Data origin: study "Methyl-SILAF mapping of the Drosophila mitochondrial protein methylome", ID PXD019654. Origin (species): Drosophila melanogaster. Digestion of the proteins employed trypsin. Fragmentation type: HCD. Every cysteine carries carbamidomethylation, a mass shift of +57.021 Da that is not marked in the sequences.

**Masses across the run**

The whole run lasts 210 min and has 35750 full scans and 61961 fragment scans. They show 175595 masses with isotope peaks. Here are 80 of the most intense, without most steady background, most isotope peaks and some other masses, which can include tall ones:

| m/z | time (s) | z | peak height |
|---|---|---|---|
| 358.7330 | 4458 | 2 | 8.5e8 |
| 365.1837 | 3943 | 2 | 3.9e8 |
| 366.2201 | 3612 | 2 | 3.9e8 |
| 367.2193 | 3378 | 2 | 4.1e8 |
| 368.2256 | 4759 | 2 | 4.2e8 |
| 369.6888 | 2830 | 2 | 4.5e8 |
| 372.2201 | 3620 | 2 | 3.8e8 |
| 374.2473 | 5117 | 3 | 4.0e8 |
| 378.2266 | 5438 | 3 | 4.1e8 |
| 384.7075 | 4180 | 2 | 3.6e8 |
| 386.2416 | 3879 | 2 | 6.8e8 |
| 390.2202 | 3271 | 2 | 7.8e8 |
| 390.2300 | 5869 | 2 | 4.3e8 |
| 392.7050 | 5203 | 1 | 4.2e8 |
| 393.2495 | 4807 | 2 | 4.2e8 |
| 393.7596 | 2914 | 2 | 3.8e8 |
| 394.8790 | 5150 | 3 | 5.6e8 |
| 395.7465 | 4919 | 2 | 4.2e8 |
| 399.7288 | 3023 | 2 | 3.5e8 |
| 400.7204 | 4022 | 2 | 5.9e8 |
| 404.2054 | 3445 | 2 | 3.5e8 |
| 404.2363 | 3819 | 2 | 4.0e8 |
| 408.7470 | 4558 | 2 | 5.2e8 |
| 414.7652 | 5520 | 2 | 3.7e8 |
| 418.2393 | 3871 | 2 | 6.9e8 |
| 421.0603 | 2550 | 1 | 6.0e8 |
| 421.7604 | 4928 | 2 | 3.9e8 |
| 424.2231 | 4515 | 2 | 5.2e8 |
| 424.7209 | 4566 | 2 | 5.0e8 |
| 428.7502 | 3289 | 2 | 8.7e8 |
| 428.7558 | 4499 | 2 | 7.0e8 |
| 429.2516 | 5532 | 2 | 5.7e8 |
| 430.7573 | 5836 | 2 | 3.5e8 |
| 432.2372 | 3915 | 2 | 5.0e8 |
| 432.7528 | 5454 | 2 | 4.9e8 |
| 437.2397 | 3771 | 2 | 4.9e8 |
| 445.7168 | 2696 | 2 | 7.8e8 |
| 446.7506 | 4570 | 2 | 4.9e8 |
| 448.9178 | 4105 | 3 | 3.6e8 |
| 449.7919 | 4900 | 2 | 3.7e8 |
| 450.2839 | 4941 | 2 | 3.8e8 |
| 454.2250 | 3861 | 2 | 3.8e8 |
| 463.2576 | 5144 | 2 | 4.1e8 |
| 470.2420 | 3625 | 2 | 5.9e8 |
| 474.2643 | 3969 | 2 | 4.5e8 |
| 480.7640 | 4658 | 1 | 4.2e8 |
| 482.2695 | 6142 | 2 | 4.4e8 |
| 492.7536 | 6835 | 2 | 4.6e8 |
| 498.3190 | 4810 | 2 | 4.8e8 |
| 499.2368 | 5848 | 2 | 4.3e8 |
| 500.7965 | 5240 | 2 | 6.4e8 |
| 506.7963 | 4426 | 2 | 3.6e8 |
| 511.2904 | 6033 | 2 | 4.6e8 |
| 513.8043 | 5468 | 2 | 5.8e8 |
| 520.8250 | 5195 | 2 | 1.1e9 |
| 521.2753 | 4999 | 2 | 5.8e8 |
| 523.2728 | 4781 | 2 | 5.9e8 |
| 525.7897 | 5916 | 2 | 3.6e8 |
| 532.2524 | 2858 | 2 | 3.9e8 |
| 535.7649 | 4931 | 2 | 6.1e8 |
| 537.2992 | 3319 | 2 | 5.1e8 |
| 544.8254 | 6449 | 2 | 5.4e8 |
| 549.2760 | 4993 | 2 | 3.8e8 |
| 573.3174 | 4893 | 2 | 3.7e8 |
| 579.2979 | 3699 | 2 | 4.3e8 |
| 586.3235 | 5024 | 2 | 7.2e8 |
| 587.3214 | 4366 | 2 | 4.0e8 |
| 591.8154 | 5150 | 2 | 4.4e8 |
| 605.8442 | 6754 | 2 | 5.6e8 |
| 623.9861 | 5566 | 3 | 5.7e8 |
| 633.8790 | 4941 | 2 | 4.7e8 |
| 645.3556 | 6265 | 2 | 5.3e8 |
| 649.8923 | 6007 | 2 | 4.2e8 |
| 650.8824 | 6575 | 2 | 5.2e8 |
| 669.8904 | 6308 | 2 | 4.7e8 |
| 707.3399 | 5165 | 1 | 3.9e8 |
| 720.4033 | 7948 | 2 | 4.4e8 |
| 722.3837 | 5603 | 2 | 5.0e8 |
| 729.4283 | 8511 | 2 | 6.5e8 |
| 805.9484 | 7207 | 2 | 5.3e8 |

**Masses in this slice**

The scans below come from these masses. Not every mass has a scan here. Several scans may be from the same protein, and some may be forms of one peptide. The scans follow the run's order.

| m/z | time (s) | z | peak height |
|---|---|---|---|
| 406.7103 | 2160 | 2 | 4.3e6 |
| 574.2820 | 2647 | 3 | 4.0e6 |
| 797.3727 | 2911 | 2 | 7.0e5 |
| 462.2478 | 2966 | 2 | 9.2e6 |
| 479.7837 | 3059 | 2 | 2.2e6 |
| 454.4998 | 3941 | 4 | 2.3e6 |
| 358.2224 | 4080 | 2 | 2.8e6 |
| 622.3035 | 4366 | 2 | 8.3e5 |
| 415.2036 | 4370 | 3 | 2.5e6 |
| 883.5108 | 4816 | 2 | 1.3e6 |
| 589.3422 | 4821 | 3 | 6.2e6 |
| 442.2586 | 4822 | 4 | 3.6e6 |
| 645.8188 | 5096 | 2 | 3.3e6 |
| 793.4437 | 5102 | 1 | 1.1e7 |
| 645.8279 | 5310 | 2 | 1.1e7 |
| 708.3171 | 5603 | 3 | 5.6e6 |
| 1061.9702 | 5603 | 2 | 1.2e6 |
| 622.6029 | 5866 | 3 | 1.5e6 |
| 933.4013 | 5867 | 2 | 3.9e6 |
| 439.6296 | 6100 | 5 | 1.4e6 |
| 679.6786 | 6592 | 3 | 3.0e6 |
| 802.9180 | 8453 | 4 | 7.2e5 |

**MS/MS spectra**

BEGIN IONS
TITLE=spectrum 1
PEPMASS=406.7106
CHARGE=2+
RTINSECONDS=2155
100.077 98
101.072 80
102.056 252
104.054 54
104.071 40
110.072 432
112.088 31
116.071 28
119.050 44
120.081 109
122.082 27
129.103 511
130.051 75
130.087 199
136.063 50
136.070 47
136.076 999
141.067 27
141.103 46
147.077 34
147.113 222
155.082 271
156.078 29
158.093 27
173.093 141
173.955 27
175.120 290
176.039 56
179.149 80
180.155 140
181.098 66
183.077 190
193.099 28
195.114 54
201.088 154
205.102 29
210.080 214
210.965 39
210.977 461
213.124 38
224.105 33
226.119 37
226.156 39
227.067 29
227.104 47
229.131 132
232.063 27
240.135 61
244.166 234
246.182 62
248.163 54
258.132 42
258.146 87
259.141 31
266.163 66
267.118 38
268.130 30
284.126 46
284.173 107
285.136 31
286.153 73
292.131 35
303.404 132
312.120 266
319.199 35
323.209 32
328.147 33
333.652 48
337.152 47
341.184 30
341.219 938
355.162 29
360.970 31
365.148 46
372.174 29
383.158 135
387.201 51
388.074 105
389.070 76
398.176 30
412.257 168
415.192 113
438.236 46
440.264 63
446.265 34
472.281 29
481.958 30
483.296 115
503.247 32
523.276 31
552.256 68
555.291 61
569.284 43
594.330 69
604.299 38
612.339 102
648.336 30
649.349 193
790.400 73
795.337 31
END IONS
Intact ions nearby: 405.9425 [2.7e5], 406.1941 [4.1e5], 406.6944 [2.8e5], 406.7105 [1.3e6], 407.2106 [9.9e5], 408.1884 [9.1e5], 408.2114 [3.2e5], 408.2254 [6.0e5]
Assignments:
ion	m/z
a1+	102.056
y1-H2O+	129.103
y1-NH3+	130.087
y1+	147.113
a2+	173.093
b2-H2O+	183.077
b2+	201.088
y2-H2O+	226.156
internal AAP	240.135
y2+	244.166
b3-H2O+	312.120
y3-H2O+	323.209
y3+	341.219
b4-H2O+	383.158
y4+	412.257
y5+	483.296
y6-H2O+	594.330
y6+	612.339
Suggested sequence: EAEAAPPK (confident)

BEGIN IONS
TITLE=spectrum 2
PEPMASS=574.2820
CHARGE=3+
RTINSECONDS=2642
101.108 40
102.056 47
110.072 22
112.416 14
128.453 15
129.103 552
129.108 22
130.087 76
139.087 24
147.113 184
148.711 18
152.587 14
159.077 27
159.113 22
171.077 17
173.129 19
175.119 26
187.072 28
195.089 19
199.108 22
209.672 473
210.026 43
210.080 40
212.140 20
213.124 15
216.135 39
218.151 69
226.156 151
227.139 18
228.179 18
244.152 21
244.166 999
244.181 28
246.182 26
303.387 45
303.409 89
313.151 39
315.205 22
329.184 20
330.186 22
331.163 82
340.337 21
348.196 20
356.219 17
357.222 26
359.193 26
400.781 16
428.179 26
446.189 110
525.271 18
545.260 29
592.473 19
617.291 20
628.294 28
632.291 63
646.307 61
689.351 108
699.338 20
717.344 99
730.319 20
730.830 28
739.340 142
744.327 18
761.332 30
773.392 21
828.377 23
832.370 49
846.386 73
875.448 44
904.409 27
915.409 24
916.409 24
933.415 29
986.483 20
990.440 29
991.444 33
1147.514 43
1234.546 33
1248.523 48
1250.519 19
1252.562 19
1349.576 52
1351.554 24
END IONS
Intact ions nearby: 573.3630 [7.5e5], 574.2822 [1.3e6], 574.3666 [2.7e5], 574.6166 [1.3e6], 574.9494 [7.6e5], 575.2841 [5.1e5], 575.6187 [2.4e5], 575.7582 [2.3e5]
Assignments:
ion	m/z
a1+	101.108
imm E	102.056
y1-H2O+	129.103
y1-NH3+	130.087
y1+	147.113
internal SA	159.077
b2-H2O+	212.140
b2-NH3+	213.124
internal SK	216.135
y2-H2O+	226.156
y2-NH3+	227.139
y2+	244.166
internal DSK-H2O	313.151
internal DSK	331.163
b3+	359.193
internal DSKD	446.189
b6-H2O+	628.294
b6+	646.307
y6+	689.351
b7-H2O+	699.338
b7+	717.344
b14-NH3++	730.830
b14++	739.340
b8-H2O+	828.377
b8+	846.386
y8+	875.448
b9-H2O+	915.409
b9-H2O+ isotope	916.409
b9+	933.415
y9-H2O+	986.483
b11+	1147.514
b12+	1234.546
Suggested sequence: KTEESAAESVDSKDPK (confident)

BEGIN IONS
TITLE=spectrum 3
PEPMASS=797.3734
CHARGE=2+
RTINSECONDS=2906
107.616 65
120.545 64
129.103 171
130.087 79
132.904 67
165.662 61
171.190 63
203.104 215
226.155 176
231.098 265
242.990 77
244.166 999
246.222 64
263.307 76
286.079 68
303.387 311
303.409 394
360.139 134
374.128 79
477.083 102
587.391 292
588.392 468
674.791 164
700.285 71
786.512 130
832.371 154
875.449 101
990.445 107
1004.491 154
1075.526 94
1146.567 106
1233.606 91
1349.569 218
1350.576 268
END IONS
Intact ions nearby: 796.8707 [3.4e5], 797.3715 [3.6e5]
Assignments:
ion	m/z
y1-H2O+	129.103
y1-NH3+	130.087
a2+	203.104
y2-H2O+	226.155
b2+	231.098
y2+	244.166
b3+	360.139
b7-H2O+	700.285
y8+	875.449
y9+	1004.491
y10+	1075.526
y11+	1146.567
y12+	1233.606
b13+	1349.569
b13+ isotope	1350.576
Suggested sequence: TEESAAESVDSKDPK selected as M+1 (confident)

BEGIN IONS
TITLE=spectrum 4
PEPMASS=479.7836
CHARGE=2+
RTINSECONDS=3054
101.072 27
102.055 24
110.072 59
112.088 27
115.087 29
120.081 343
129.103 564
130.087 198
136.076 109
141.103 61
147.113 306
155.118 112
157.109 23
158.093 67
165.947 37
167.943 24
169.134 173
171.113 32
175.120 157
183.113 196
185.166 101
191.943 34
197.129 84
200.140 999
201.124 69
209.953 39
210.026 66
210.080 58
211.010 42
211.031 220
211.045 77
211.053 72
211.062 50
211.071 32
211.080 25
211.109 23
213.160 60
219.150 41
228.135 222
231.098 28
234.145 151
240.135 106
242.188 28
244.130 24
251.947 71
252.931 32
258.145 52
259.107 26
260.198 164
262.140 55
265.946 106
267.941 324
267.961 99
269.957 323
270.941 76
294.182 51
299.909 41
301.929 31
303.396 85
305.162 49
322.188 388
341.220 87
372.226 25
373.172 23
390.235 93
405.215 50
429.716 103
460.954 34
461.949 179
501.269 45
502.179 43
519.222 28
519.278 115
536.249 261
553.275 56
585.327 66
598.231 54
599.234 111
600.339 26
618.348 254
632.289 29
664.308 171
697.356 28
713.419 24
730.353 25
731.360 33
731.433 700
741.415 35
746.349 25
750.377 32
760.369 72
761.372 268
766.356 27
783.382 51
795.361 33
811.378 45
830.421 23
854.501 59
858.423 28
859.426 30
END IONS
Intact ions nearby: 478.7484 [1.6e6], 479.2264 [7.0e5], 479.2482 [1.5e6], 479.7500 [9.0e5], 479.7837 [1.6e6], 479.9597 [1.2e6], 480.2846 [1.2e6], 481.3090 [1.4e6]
Assignments:
ion	m/z
imm E	102.055
y1-H2O+	129.103
y1-NH3+	130.087
y1+	147.113
a2+	200.140
b2-NH3+	211.109
b2+	228.135
y2-H2O+	244.130
y2+	262.140
b3+	341.220
y3-H2O+	372.226
internal EKD	373.172
y3+	390.235
y4-H2O+	501.269
y4+	519.278
y5-H2O+	600.339
y5+	618.348
y6-H2O+	713.419
y6+	731.433
Suggested sequence: NILVEKDK (confident)

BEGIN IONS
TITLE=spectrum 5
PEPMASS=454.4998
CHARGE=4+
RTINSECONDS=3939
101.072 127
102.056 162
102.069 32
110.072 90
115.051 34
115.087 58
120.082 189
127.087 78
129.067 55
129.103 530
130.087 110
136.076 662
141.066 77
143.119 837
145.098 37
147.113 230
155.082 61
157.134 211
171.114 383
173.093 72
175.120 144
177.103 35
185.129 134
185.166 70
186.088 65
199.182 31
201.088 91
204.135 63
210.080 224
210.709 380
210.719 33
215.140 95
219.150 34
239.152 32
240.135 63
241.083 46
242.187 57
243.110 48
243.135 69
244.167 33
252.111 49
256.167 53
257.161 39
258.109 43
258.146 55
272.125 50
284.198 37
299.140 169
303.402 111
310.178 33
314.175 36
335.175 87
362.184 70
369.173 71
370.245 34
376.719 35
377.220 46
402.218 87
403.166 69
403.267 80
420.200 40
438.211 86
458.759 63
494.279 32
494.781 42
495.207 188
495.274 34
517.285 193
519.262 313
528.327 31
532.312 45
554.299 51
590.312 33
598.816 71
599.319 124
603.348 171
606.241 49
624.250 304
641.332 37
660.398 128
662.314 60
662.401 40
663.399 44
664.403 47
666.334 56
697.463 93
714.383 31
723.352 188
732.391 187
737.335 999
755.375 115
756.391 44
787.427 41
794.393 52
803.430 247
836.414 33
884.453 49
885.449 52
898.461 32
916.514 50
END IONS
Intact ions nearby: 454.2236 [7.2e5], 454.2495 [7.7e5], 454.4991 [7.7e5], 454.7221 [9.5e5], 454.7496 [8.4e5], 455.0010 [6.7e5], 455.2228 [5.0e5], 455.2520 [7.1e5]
Assignments:
ion	m/z
imm Q	101.072
imm E	102.056
y1-H2O+	129.103
y1-NH3+	130.087
y1+	147.113
b2+	242.187
y2-H2O+	257.161
y2-NH3+	258.146
b5++	314.175
b3+	370.245
y7++	402.218
y3+	403.267
y8++	458.759
y9++	494.279
y9++ isotope	494.781
y4+	532.312
y5+	603.348
y6-H2O+	714.383
y6+	732.391
b6+	756.391
y7+	803.430
b8+	898.461
y8+	916.514
Suggested sequence: LKQEQEAALAEAEKQK selected as M+1 (probable)

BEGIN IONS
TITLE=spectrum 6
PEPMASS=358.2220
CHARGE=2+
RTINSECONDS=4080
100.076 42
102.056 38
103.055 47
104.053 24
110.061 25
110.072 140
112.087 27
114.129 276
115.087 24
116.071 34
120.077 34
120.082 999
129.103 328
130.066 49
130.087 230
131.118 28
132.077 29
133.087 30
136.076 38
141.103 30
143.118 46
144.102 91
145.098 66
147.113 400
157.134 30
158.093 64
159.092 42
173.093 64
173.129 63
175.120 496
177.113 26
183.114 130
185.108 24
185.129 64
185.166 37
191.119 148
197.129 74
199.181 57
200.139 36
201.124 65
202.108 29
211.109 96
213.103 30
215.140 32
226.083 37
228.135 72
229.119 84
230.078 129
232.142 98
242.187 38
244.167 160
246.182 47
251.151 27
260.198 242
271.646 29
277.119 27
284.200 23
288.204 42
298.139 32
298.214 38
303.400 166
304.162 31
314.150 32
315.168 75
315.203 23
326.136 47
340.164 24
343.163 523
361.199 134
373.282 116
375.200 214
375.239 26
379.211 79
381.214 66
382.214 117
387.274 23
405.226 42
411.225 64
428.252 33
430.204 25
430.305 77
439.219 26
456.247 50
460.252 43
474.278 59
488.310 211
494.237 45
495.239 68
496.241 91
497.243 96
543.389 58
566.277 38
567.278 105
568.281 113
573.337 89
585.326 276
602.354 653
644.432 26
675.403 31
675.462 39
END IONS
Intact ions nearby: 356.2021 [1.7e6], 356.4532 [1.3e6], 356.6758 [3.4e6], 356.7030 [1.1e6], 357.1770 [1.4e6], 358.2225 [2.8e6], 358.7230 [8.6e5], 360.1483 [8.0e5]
Assignments:
ion	m/z
y1-H2O+	129.103
y1-NH3+	130.087
y1+	147.113
y2-H2O+	242.187
y2+	260.198
a4+	315.168
b4+	343.163
y3+	373.282
a5+	428.252
y4+	430.305
b5+	456.247
y5+	543.389
Suggested sequence: DGIGLIK (probable)

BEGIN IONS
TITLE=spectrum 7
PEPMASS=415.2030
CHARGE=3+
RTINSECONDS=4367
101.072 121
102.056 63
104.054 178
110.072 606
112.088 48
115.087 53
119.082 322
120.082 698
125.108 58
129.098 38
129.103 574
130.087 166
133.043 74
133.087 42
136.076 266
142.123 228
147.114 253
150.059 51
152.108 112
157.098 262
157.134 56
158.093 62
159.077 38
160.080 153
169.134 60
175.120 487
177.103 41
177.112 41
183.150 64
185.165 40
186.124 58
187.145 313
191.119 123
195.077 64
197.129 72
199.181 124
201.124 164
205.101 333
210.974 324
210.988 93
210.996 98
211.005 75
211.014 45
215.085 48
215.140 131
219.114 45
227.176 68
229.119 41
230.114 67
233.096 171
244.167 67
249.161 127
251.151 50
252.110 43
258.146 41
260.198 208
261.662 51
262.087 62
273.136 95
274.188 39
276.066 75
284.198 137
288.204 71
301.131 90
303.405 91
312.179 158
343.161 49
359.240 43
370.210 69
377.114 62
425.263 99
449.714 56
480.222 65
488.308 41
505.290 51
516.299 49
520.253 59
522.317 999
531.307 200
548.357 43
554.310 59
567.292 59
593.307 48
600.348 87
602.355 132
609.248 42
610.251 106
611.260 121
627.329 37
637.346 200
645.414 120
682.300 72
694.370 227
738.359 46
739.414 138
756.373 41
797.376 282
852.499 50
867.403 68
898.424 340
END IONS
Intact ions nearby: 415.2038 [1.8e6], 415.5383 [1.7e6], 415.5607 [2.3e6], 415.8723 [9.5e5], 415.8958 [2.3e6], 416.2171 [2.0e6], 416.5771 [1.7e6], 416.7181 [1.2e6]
Assignments:
ion	m/z
imm M	104.054
imm H	110.072
imm R-NH3	112.088
imm C(cam)	133.043
y1-NH3+	158.093
y1+	175.120
a2+	187.145
b2-H2O+	197.129
b2+	215.140
y4++	261.662
y2+	312.179
internal TCD	377.114
y3+	425.263
y7++	449.714
y4-NH3+	505.290
y4+	522.317
y5+	637.346
y6+	797.376
y7+	898.424
Suggested sequence: LTMTCDPIHR (confident)
Probable second peptide in the scan: TQYIHNVELK (3+), giving y1+ 147.114, b2+ 230.114, y2+ 260.198, y4+ 488.308, y5+ 602.355, y6+ 739.414, y7+ 852.499

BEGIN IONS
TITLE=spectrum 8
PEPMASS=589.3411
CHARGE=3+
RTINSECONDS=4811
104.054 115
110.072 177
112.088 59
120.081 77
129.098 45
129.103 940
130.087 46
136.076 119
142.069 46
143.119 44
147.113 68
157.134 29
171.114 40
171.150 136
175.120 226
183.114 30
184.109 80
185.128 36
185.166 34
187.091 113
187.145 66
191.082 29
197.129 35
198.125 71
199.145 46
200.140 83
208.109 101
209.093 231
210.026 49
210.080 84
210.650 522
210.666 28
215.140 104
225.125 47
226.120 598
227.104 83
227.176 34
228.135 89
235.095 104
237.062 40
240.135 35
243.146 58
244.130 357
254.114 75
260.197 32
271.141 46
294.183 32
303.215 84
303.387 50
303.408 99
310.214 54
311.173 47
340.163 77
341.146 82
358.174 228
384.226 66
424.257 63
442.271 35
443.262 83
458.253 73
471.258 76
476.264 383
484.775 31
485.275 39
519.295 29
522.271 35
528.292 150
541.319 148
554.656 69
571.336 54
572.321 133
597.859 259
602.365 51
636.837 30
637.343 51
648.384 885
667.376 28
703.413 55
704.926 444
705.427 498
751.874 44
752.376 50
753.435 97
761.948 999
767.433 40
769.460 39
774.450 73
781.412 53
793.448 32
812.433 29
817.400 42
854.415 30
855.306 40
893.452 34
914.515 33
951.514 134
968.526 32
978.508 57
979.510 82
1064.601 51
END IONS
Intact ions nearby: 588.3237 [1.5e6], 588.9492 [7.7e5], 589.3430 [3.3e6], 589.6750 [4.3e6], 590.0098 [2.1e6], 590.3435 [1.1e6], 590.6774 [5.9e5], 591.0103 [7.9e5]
Assignments:
ion	m/z
imm R-NH3	112.088
internal IG-CO	143.119
internal IG	171.114
y1+	175.120
internal IT-CO	187.145
internal IT-H2O	197.129
internal NI-CO	200.140
internal IT	215.140
b2-H2O+	226.120
b2-NH3+	227.104
internal LI	227.176
internal NI	228.135
internal KN	243.146
b2+	244.130
b3-H2O+	340.163
b3-NH3+	341.146
b3+	358.174
internal NITL	442.271
a4+	443.262
b4+	471.258
y8-NH3++	476.264
y8++	484.775
y4+	528.292
y9++	541.319
y10++	597.859
y11++	648.384
b6-H2O+	667.376
y12++	704.926
y12++ isotope	705.427
y13-NH3++	753.435
y13++	761.948
y6-NH3+	781.412
y8-NH3+	951.514
Suggested sequence: DKNITLIGINRPQQR (confident)

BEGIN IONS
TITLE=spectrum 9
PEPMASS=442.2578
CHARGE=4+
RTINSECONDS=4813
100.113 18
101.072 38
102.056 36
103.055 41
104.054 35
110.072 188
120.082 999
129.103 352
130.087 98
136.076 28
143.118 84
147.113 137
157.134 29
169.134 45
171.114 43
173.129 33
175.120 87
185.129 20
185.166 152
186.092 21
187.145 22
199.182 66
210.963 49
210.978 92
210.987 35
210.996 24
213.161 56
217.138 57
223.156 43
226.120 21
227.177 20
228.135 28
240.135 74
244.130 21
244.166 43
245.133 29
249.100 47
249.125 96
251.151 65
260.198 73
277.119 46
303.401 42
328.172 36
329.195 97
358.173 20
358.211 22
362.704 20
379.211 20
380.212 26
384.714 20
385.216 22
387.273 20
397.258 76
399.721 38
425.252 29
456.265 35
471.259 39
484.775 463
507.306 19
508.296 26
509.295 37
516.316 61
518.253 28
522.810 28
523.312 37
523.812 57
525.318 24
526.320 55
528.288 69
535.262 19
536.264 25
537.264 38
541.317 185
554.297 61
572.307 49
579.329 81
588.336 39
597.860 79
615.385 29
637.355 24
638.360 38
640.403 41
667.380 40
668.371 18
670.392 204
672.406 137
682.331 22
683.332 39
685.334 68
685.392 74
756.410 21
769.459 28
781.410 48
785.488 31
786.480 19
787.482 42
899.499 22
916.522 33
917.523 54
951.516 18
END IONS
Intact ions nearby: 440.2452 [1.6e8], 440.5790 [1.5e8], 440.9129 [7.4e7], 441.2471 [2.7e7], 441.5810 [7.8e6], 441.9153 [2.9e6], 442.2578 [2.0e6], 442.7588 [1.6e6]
The same neutral mass as scan 8, at another charge and at about the same time. Shared peaks include that scan's b2+, b3+, b4+, y1+, y4+, y8++, y9++ and y10++.
Assignments:
ion	m/z
imm Q	101.072
y1+	175.120
b2-H2O+	226.120
b2+	244.130
b3+	358.173
y6++	399.721
y7++	456.265
b4+	471.259
y8++	484.775
y13+++	508.296
y4+	528.288
y9++	541.317
b5-H2O+	554.297
b5+	572.307
y10++	597.860
b6-H2O+	667.380
b6-NH3+	668.371
b6+	685.392
y6-NH3+	781.410
y8-NH3+	951.516
Suggested sequence: DKNITLIGINRPQQR (confident)

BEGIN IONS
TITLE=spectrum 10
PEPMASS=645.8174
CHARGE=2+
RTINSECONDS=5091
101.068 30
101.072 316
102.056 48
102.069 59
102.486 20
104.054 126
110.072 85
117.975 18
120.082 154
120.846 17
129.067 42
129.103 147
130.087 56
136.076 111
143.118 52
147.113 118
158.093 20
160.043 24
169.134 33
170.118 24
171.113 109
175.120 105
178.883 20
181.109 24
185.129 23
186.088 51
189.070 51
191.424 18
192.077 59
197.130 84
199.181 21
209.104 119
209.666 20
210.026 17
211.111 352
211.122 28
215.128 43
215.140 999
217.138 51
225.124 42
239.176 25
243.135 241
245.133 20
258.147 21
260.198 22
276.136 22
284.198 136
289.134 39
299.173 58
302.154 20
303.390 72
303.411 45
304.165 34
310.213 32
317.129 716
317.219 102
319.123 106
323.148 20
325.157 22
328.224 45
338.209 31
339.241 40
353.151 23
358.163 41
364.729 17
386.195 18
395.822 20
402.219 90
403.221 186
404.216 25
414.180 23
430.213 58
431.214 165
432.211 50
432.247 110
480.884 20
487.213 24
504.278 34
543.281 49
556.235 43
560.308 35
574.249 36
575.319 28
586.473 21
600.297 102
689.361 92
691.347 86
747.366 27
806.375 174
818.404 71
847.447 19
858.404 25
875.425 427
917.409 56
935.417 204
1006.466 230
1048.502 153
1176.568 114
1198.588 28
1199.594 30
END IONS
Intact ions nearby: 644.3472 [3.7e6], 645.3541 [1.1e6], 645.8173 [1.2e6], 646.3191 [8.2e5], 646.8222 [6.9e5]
Assignments:
ion	m/z
imm Q	101.072
a1+	102.056
imm M	104.054
y1-H2O+	129.103
y1-NH3+	130.087
y1+	147.113
a2+	215.140
b2-H2O+	225.124
b2+	243.135
y2+	260.198
y3+	317.219
a3+	328.224
b3-H2O+	338.209
internal IED	358.163
y4+	432.247
y5-NH3+	543.281
y5+	560.308
y6+	691.347
y7+	806.375
y8-H2O+	917.409
y8+	935.417
y9+	1048.502
Suggested sequence: EIIEDMQN(deam)GIK (confident)

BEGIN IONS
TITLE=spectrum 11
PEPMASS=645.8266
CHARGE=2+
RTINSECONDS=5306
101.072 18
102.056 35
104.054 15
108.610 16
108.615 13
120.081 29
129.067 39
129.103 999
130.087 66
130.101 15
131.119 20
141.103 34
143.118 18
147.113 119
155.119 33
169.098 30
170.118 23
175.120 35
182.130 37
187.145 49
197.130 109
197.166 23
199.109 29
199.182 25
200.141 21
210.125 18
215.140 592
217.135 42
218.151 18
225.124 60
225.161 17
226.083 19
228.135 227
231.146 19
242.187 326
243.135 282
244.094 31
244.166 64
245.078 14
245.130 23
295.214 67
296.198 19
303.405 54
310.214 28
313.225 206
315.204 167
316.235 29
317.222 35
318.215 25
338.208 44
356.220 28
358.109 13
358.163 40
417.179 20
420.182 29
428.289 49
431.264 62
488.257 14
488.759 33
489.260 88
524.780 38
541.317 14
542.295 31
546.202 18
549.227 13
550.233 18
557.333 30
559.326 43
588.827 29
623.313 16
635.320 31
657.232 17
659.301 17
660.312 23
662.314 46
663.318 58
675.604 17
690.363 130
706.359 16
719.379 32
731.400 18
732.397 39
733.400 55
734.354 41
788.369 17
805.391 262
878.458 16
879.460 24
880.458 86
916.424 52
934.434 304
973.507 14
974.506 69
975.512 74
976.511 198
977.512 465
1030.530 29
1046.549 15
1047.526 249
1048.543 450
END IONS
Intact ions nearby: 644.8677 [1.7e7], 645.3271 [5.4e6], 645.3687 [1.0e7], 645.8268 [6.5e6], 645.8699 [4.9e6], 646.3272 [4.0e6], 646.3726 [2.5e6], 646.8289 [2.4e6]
Assignments:
ion	m/z
imm Q	101.072
a1+	102.056
imm M	104.054
y1-H2O+	129.103
y1-NH3+	130.087
y1+	147.113
a2+	215.140
b2-H2O+	225.124
y2-H2O+	242.187
b2+	243.135
y3+	317.222
b3-H2O+	338.208
b3+	356.220
internal IED	358.163
y4+	431.264
y5-NH3+	542.295
y5+	559.326
y6+	690.363
y7-NH3+	788.369
y7+	805.391
y8-H2O+	916.424
y8+	934.434
y9+	1047.526
Suggested sequence: EIIEDMQNGIK selected as M+1 (confident)

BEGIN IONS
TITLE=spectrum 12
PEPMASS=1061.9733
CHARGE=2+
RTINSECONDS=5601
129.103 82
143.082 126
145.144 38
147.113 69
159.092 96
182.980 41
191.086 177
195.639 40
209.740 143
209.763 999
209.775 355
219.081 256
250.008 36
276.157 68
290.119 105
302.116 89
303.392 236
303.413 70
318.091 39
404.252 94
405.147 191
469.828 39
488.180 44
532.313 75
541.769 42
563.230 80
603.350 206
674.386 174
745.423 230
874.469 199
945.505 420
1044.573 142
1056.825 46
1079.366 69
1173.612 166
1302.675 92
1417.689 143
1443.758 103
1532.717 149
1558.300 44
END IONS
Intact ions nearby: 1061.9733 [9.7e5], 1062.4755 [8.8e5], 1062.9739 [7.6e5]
Assignments:
ion	m/z
y1-H2O+	129.103
internal AA	143.082
y1+	147.113
imm W	159.092
a2+	191.086
b2+	219.081
y2+	276.157
b3+	290.119
internal DW	302.116
y3+	404.252
b4+	405.147
internal ADWD	488.180
y4+	532.313
y5+	603.350
y6+	674.386
y7+	745.423
y8+	874.469
y9+	945.505
y10+	1044.573
b9+	1079.366
y11+	1173.612
y13+	1417.689
y14+	1532.717
Suggested sequence: SMADWDDEEVAEAAAQKEK (confident)

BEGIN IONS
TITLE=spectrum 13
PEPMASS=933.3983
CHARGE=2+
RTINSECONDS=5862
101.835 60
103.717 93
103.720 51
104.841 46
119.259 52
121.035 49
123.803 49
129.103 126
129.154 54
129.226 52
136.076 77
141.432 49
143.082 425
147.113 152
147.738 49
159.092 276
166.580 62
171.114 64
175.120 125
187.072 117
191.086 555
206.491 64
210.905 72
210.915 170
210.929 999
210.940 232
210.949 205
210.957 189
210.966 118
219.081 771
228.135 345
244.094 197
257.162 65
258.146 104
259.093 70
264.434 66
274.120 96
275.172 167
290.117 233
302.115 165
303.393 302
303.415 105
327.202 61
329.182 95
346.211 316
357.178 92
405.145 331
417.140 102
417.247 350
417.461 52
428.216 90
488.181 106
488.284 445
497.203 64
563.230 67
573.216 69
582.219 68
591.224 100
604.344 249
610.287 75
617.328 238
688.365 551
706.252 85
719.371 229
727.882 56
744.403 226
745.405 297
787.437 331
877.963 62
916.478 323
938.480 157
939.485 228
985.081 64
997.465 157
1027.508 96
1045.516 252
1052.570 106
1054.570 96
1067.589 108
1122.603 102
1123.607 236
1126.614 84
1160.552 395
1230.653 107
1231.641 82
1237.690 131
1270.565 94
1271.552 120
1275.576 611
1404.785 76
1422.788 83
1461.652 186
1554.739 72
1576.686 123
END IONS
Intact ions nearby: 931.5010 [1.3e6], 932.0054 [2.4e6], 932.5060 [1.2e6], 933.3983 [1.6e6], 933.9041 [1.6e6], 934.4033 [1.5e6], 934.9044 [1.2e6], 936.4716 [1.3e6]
Compared with scan 12, this peptide measures about 257.15 Da lighter. Recurring here: that scan's b2+, b3+, b4+ and y1+. Moved by the same mass: that scan's y6+ to 417.247 (y4+ here), y7+ to 488.284 (y5+ here), y8+ to 617.328 (y6+ here), y9+ to 688.365 (y7+ here), y10+ to 787.437 (y8+ here).
Assignments:
ion	m/z
y1-H2O+	129.103
internal AA	143.082
y1+	147.113
imm W	159.092
internal VA	171.114
internal AD	187.072
a2+	191.086
b2+	219.081
y2-H2O+	257.162
y2-NH3+	258.146
internal EE	259.093
internal DW-CO	274.120
y2+	275.172
b3+	290.117
internal DW	302.115
y3-NH3+	329.182
y3+	346.211
b4+	405.145
internal DWD	417.140
y4+	417.247
internal ADWD	488.181
y5+	488.284
a5+	563.230
b5-H2O+	573.216
b5+	591.224
y6+	617.328
y7+	688.365
b6+	706.252
y8+	787.437
y9+	916.478
y10-H2O+	1027.508
y10+	1045.516
y11+	1160.552
y12+	1275.576
y13+	1461.652
y14+	1576.686
Suggested sequence: SMADWDDEEVAEAAAQK (confident)

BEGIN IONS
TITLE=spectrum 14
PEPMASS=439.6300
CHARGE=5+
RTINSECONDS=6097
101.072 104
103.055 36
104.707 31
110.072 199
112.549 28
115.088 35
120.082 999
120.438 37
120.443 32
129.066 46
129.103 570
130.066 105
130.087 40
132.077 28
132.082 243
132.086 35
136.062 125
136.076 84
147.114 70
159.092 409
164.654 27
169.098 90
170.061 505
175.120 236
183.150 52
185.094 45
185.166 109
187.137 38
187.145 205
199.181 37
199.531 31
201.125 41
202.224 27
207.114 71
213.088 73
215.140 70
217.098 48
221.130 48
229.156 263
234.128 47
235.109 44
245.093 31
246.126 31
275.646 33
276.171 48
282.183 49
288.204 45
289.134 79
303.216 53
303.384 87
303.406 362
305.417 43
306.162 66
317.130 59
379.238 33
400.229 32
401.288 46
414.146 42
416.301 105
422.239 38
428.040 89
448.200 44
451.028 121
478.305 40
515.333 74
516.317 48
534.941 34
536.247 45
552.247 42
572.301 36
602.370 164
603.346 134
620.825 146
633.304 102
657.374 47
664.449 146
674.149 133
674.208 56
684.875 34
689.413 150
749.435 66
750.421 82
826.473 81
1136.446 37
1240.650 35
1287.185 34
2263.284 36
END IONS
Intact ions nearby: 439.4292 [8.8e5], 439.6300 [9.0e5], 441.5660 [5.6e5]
Assignments:
ion	m/z
imm Q	101.072
imm H	110.072
imm F	120.082
imm W	159.092
y1+	175.120
y2+	303.216
a2+	306.162
y3+	416.301
b3+	448.200
internal PDTTH	552.247
y9++	572.301
y10++	620.825
b10++	633.304
y11++	684.875
y5+	689.413
y6+	826.473
y10+	1240.650
Suggested sequence: WFNQTFKPDTTHSWLKR selected as M+2 (confident)

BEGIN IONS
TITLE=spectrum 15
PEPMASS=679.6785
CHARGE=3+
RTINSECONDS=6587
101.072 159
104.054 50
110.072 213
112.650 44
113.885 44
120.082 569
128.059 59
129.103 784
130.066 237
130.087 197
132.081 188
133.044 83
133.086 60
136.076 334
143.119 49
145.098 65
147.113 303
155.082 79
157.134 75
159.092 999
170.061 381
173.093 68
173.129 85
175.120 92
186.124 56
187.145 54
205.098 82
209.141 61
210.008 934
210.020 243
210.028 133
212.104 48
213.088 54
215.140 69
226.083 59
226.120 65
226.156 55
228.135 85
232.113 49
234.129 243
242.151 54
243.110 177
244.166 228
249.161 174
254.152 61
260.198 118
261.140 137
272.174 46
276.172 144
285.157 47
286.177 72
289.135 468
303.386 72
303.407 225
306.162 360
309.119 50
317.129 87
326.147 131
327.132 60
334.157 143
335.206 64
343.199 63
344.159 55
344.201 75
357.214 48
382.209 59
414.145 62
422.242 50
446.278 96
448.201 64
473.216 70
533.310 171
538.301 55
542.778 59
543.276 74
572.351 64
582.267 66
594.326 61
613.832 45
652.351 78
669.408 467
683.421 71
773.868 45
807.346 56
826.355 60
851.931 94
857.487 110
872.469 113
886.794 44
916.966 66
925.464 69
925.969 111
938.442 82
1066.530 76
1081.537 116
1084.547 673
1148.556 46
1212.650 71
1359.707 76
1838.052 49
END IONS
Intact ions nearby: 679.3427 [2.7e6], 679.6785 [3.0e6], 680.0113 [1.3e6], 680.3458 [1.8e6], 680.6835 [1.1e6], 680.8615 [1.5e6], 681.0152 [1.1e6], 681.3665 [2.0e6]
Assignments:
ion	m/z
imm Q	101.072
imm H	110.072
imm F	120.082
y1-H2O+	129.103
y1-NH3+	130.087
y1+	147.113
imm W	159.092
y2+	260.198
a2+	306.162
internal THS	326.147
b2+	334.157
internal NQT	344.159
y3+	446.278
b3+	448.201
y4+	533.310
y9++	542.778
y9++ isotope	543.276
y5-H2O+	652.351
b6-NH3+	807.346
y14++	851.931
y7+	872.469
y15-NH3++	916.966
y15++	925.464
y15++ isotope	925.969
y9-H2O+	1066.530
y9+	1084.547
y10+	1212.650
y11+	1359.707
Suggested sequence: WFNQTFKPDTTHSWLK selected as M+1 (confident)

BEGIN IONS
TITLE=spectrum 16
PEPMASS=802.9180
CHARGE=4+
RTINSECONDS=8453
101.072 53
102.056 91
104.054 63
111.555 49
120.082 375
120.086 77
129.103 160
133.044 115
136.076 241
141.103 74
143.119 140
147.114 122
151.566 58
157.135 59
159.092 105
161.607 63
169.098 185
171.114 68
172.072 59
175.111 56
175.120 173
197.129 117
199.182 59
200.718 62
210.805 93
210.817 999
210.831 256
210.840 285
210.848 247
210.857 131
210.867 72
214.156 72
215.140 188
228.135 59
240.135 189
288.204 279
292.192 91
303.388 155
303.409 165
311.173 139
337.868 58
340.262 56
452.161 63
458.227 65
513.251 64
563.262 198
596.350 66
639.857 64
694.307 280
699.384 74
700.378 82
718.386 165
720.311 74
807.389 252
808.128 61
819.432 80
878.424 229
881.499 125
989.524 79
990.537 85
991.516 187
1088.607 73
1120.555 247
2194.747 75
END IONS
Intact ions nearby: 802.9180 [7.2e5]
Assignments:
ion	m/z
a1+	101.072
imm E	102.056
imm M	104.054
imm C(cam)	133.044
imm Y	136.076
y1+	175.120
a2+	214.156
y2+	288.204
internal PVVCG	513.251
y4+	563.262
b12-NH3++	639.857
y5+	694.307
y6+	807.389
y7+	878.424
y8+	991.516
y9+	1120.555
Suggested sequence: QIKKPVVCGIN(deam)GYCIANGLELALMCDLR selected as M+2 (possible) or QIKKPVVCGINGYCIAN(deam)GLELALMCDLR selected as M+2 (unlikely) or QIKKPVVCGINGYCIANGLELALMCDLR selected as M+3 (unlikely)

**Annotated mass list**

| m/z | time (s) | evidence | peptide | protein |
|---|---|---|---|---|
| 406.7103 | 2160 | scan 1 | EAEAAPPK | Srlp |
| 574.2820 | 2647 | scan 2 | KTEESAAESVDSKDPK | Srlp |
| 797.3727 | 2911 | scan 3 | TEESAAESVDSKDPK selected as M+1 | Srlp |
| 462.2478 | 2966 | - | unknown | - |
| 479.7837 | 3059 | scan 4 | NILVEKDK | Srlp |
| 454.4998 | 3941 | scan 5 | LKQEQEAALAEAEKQK selected as M+1 | Srlp |
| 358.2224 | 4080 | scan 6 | DGIGLIK | GH20802p (Q9W3L4) |
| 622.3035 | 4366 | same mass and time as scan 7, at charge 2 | LTMTCDPIHR | GH20802p (Q9W3L4) |
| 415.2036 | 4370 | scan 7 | LTMTCDPIHR | GH20802p (Q9W3L4) |
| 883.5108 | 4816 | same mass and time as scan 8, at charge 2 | DKNITLIGINRPQQR | Srlp |
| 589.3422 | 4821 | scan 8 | DKNITLIGINRPQQR | Srlp |
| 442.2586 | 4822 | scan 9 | DKNITLIGINRPQQR | Srlp |
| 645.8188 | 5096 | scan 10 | EIIEDMQN(deam)GIK | Srlp |
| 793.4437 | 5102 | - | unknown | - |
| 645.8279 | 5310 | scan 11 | EIIEDMQNGIK selected as M+1 | Srlp |
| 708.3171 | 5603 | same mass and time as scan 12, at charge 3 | SMADWDDEEVAEAAAQKEK | Srlp |
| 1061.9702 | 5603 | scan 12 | SMADWDDEEVAEAAAQKEK | Srlp |
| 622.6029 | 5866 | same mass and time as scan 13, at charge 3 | SMADWDDEEVAEAAAQK | Srlp |
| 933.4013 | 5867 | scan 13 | SMADWDDEEVAEAAAQK | Srlp |
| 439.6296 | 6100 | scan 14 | WFNQTFKPDTTHSWLKR selected as M+2 | Srlp |
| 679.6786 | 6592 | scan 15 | WFNQTFKPDTTHSWLK selected as M+1 | Srlp |
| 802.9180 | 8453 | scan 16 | QIKKPVVCGIN(deam)GYCIANGLELALMCDLR selected as M+2 (uncertain) | Srlp |

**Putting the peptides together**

- Scans 1, 2, 3, 4, 5, 8, 9, 10, 11, 12, 13, 14, 15 and 16: 12 peptides of LP03547p (Srlp, Q9VG69). These scans cover residues 40-68, 139-166, 282-309, 312-346 and 357-372 of its 378 residues.
- Scans 6 and 7: 2 peptides of GH20802p (Dmel\CG2233, Q9W3L4). These scans cover residues 90-99 and 143-149 of its 414 residues.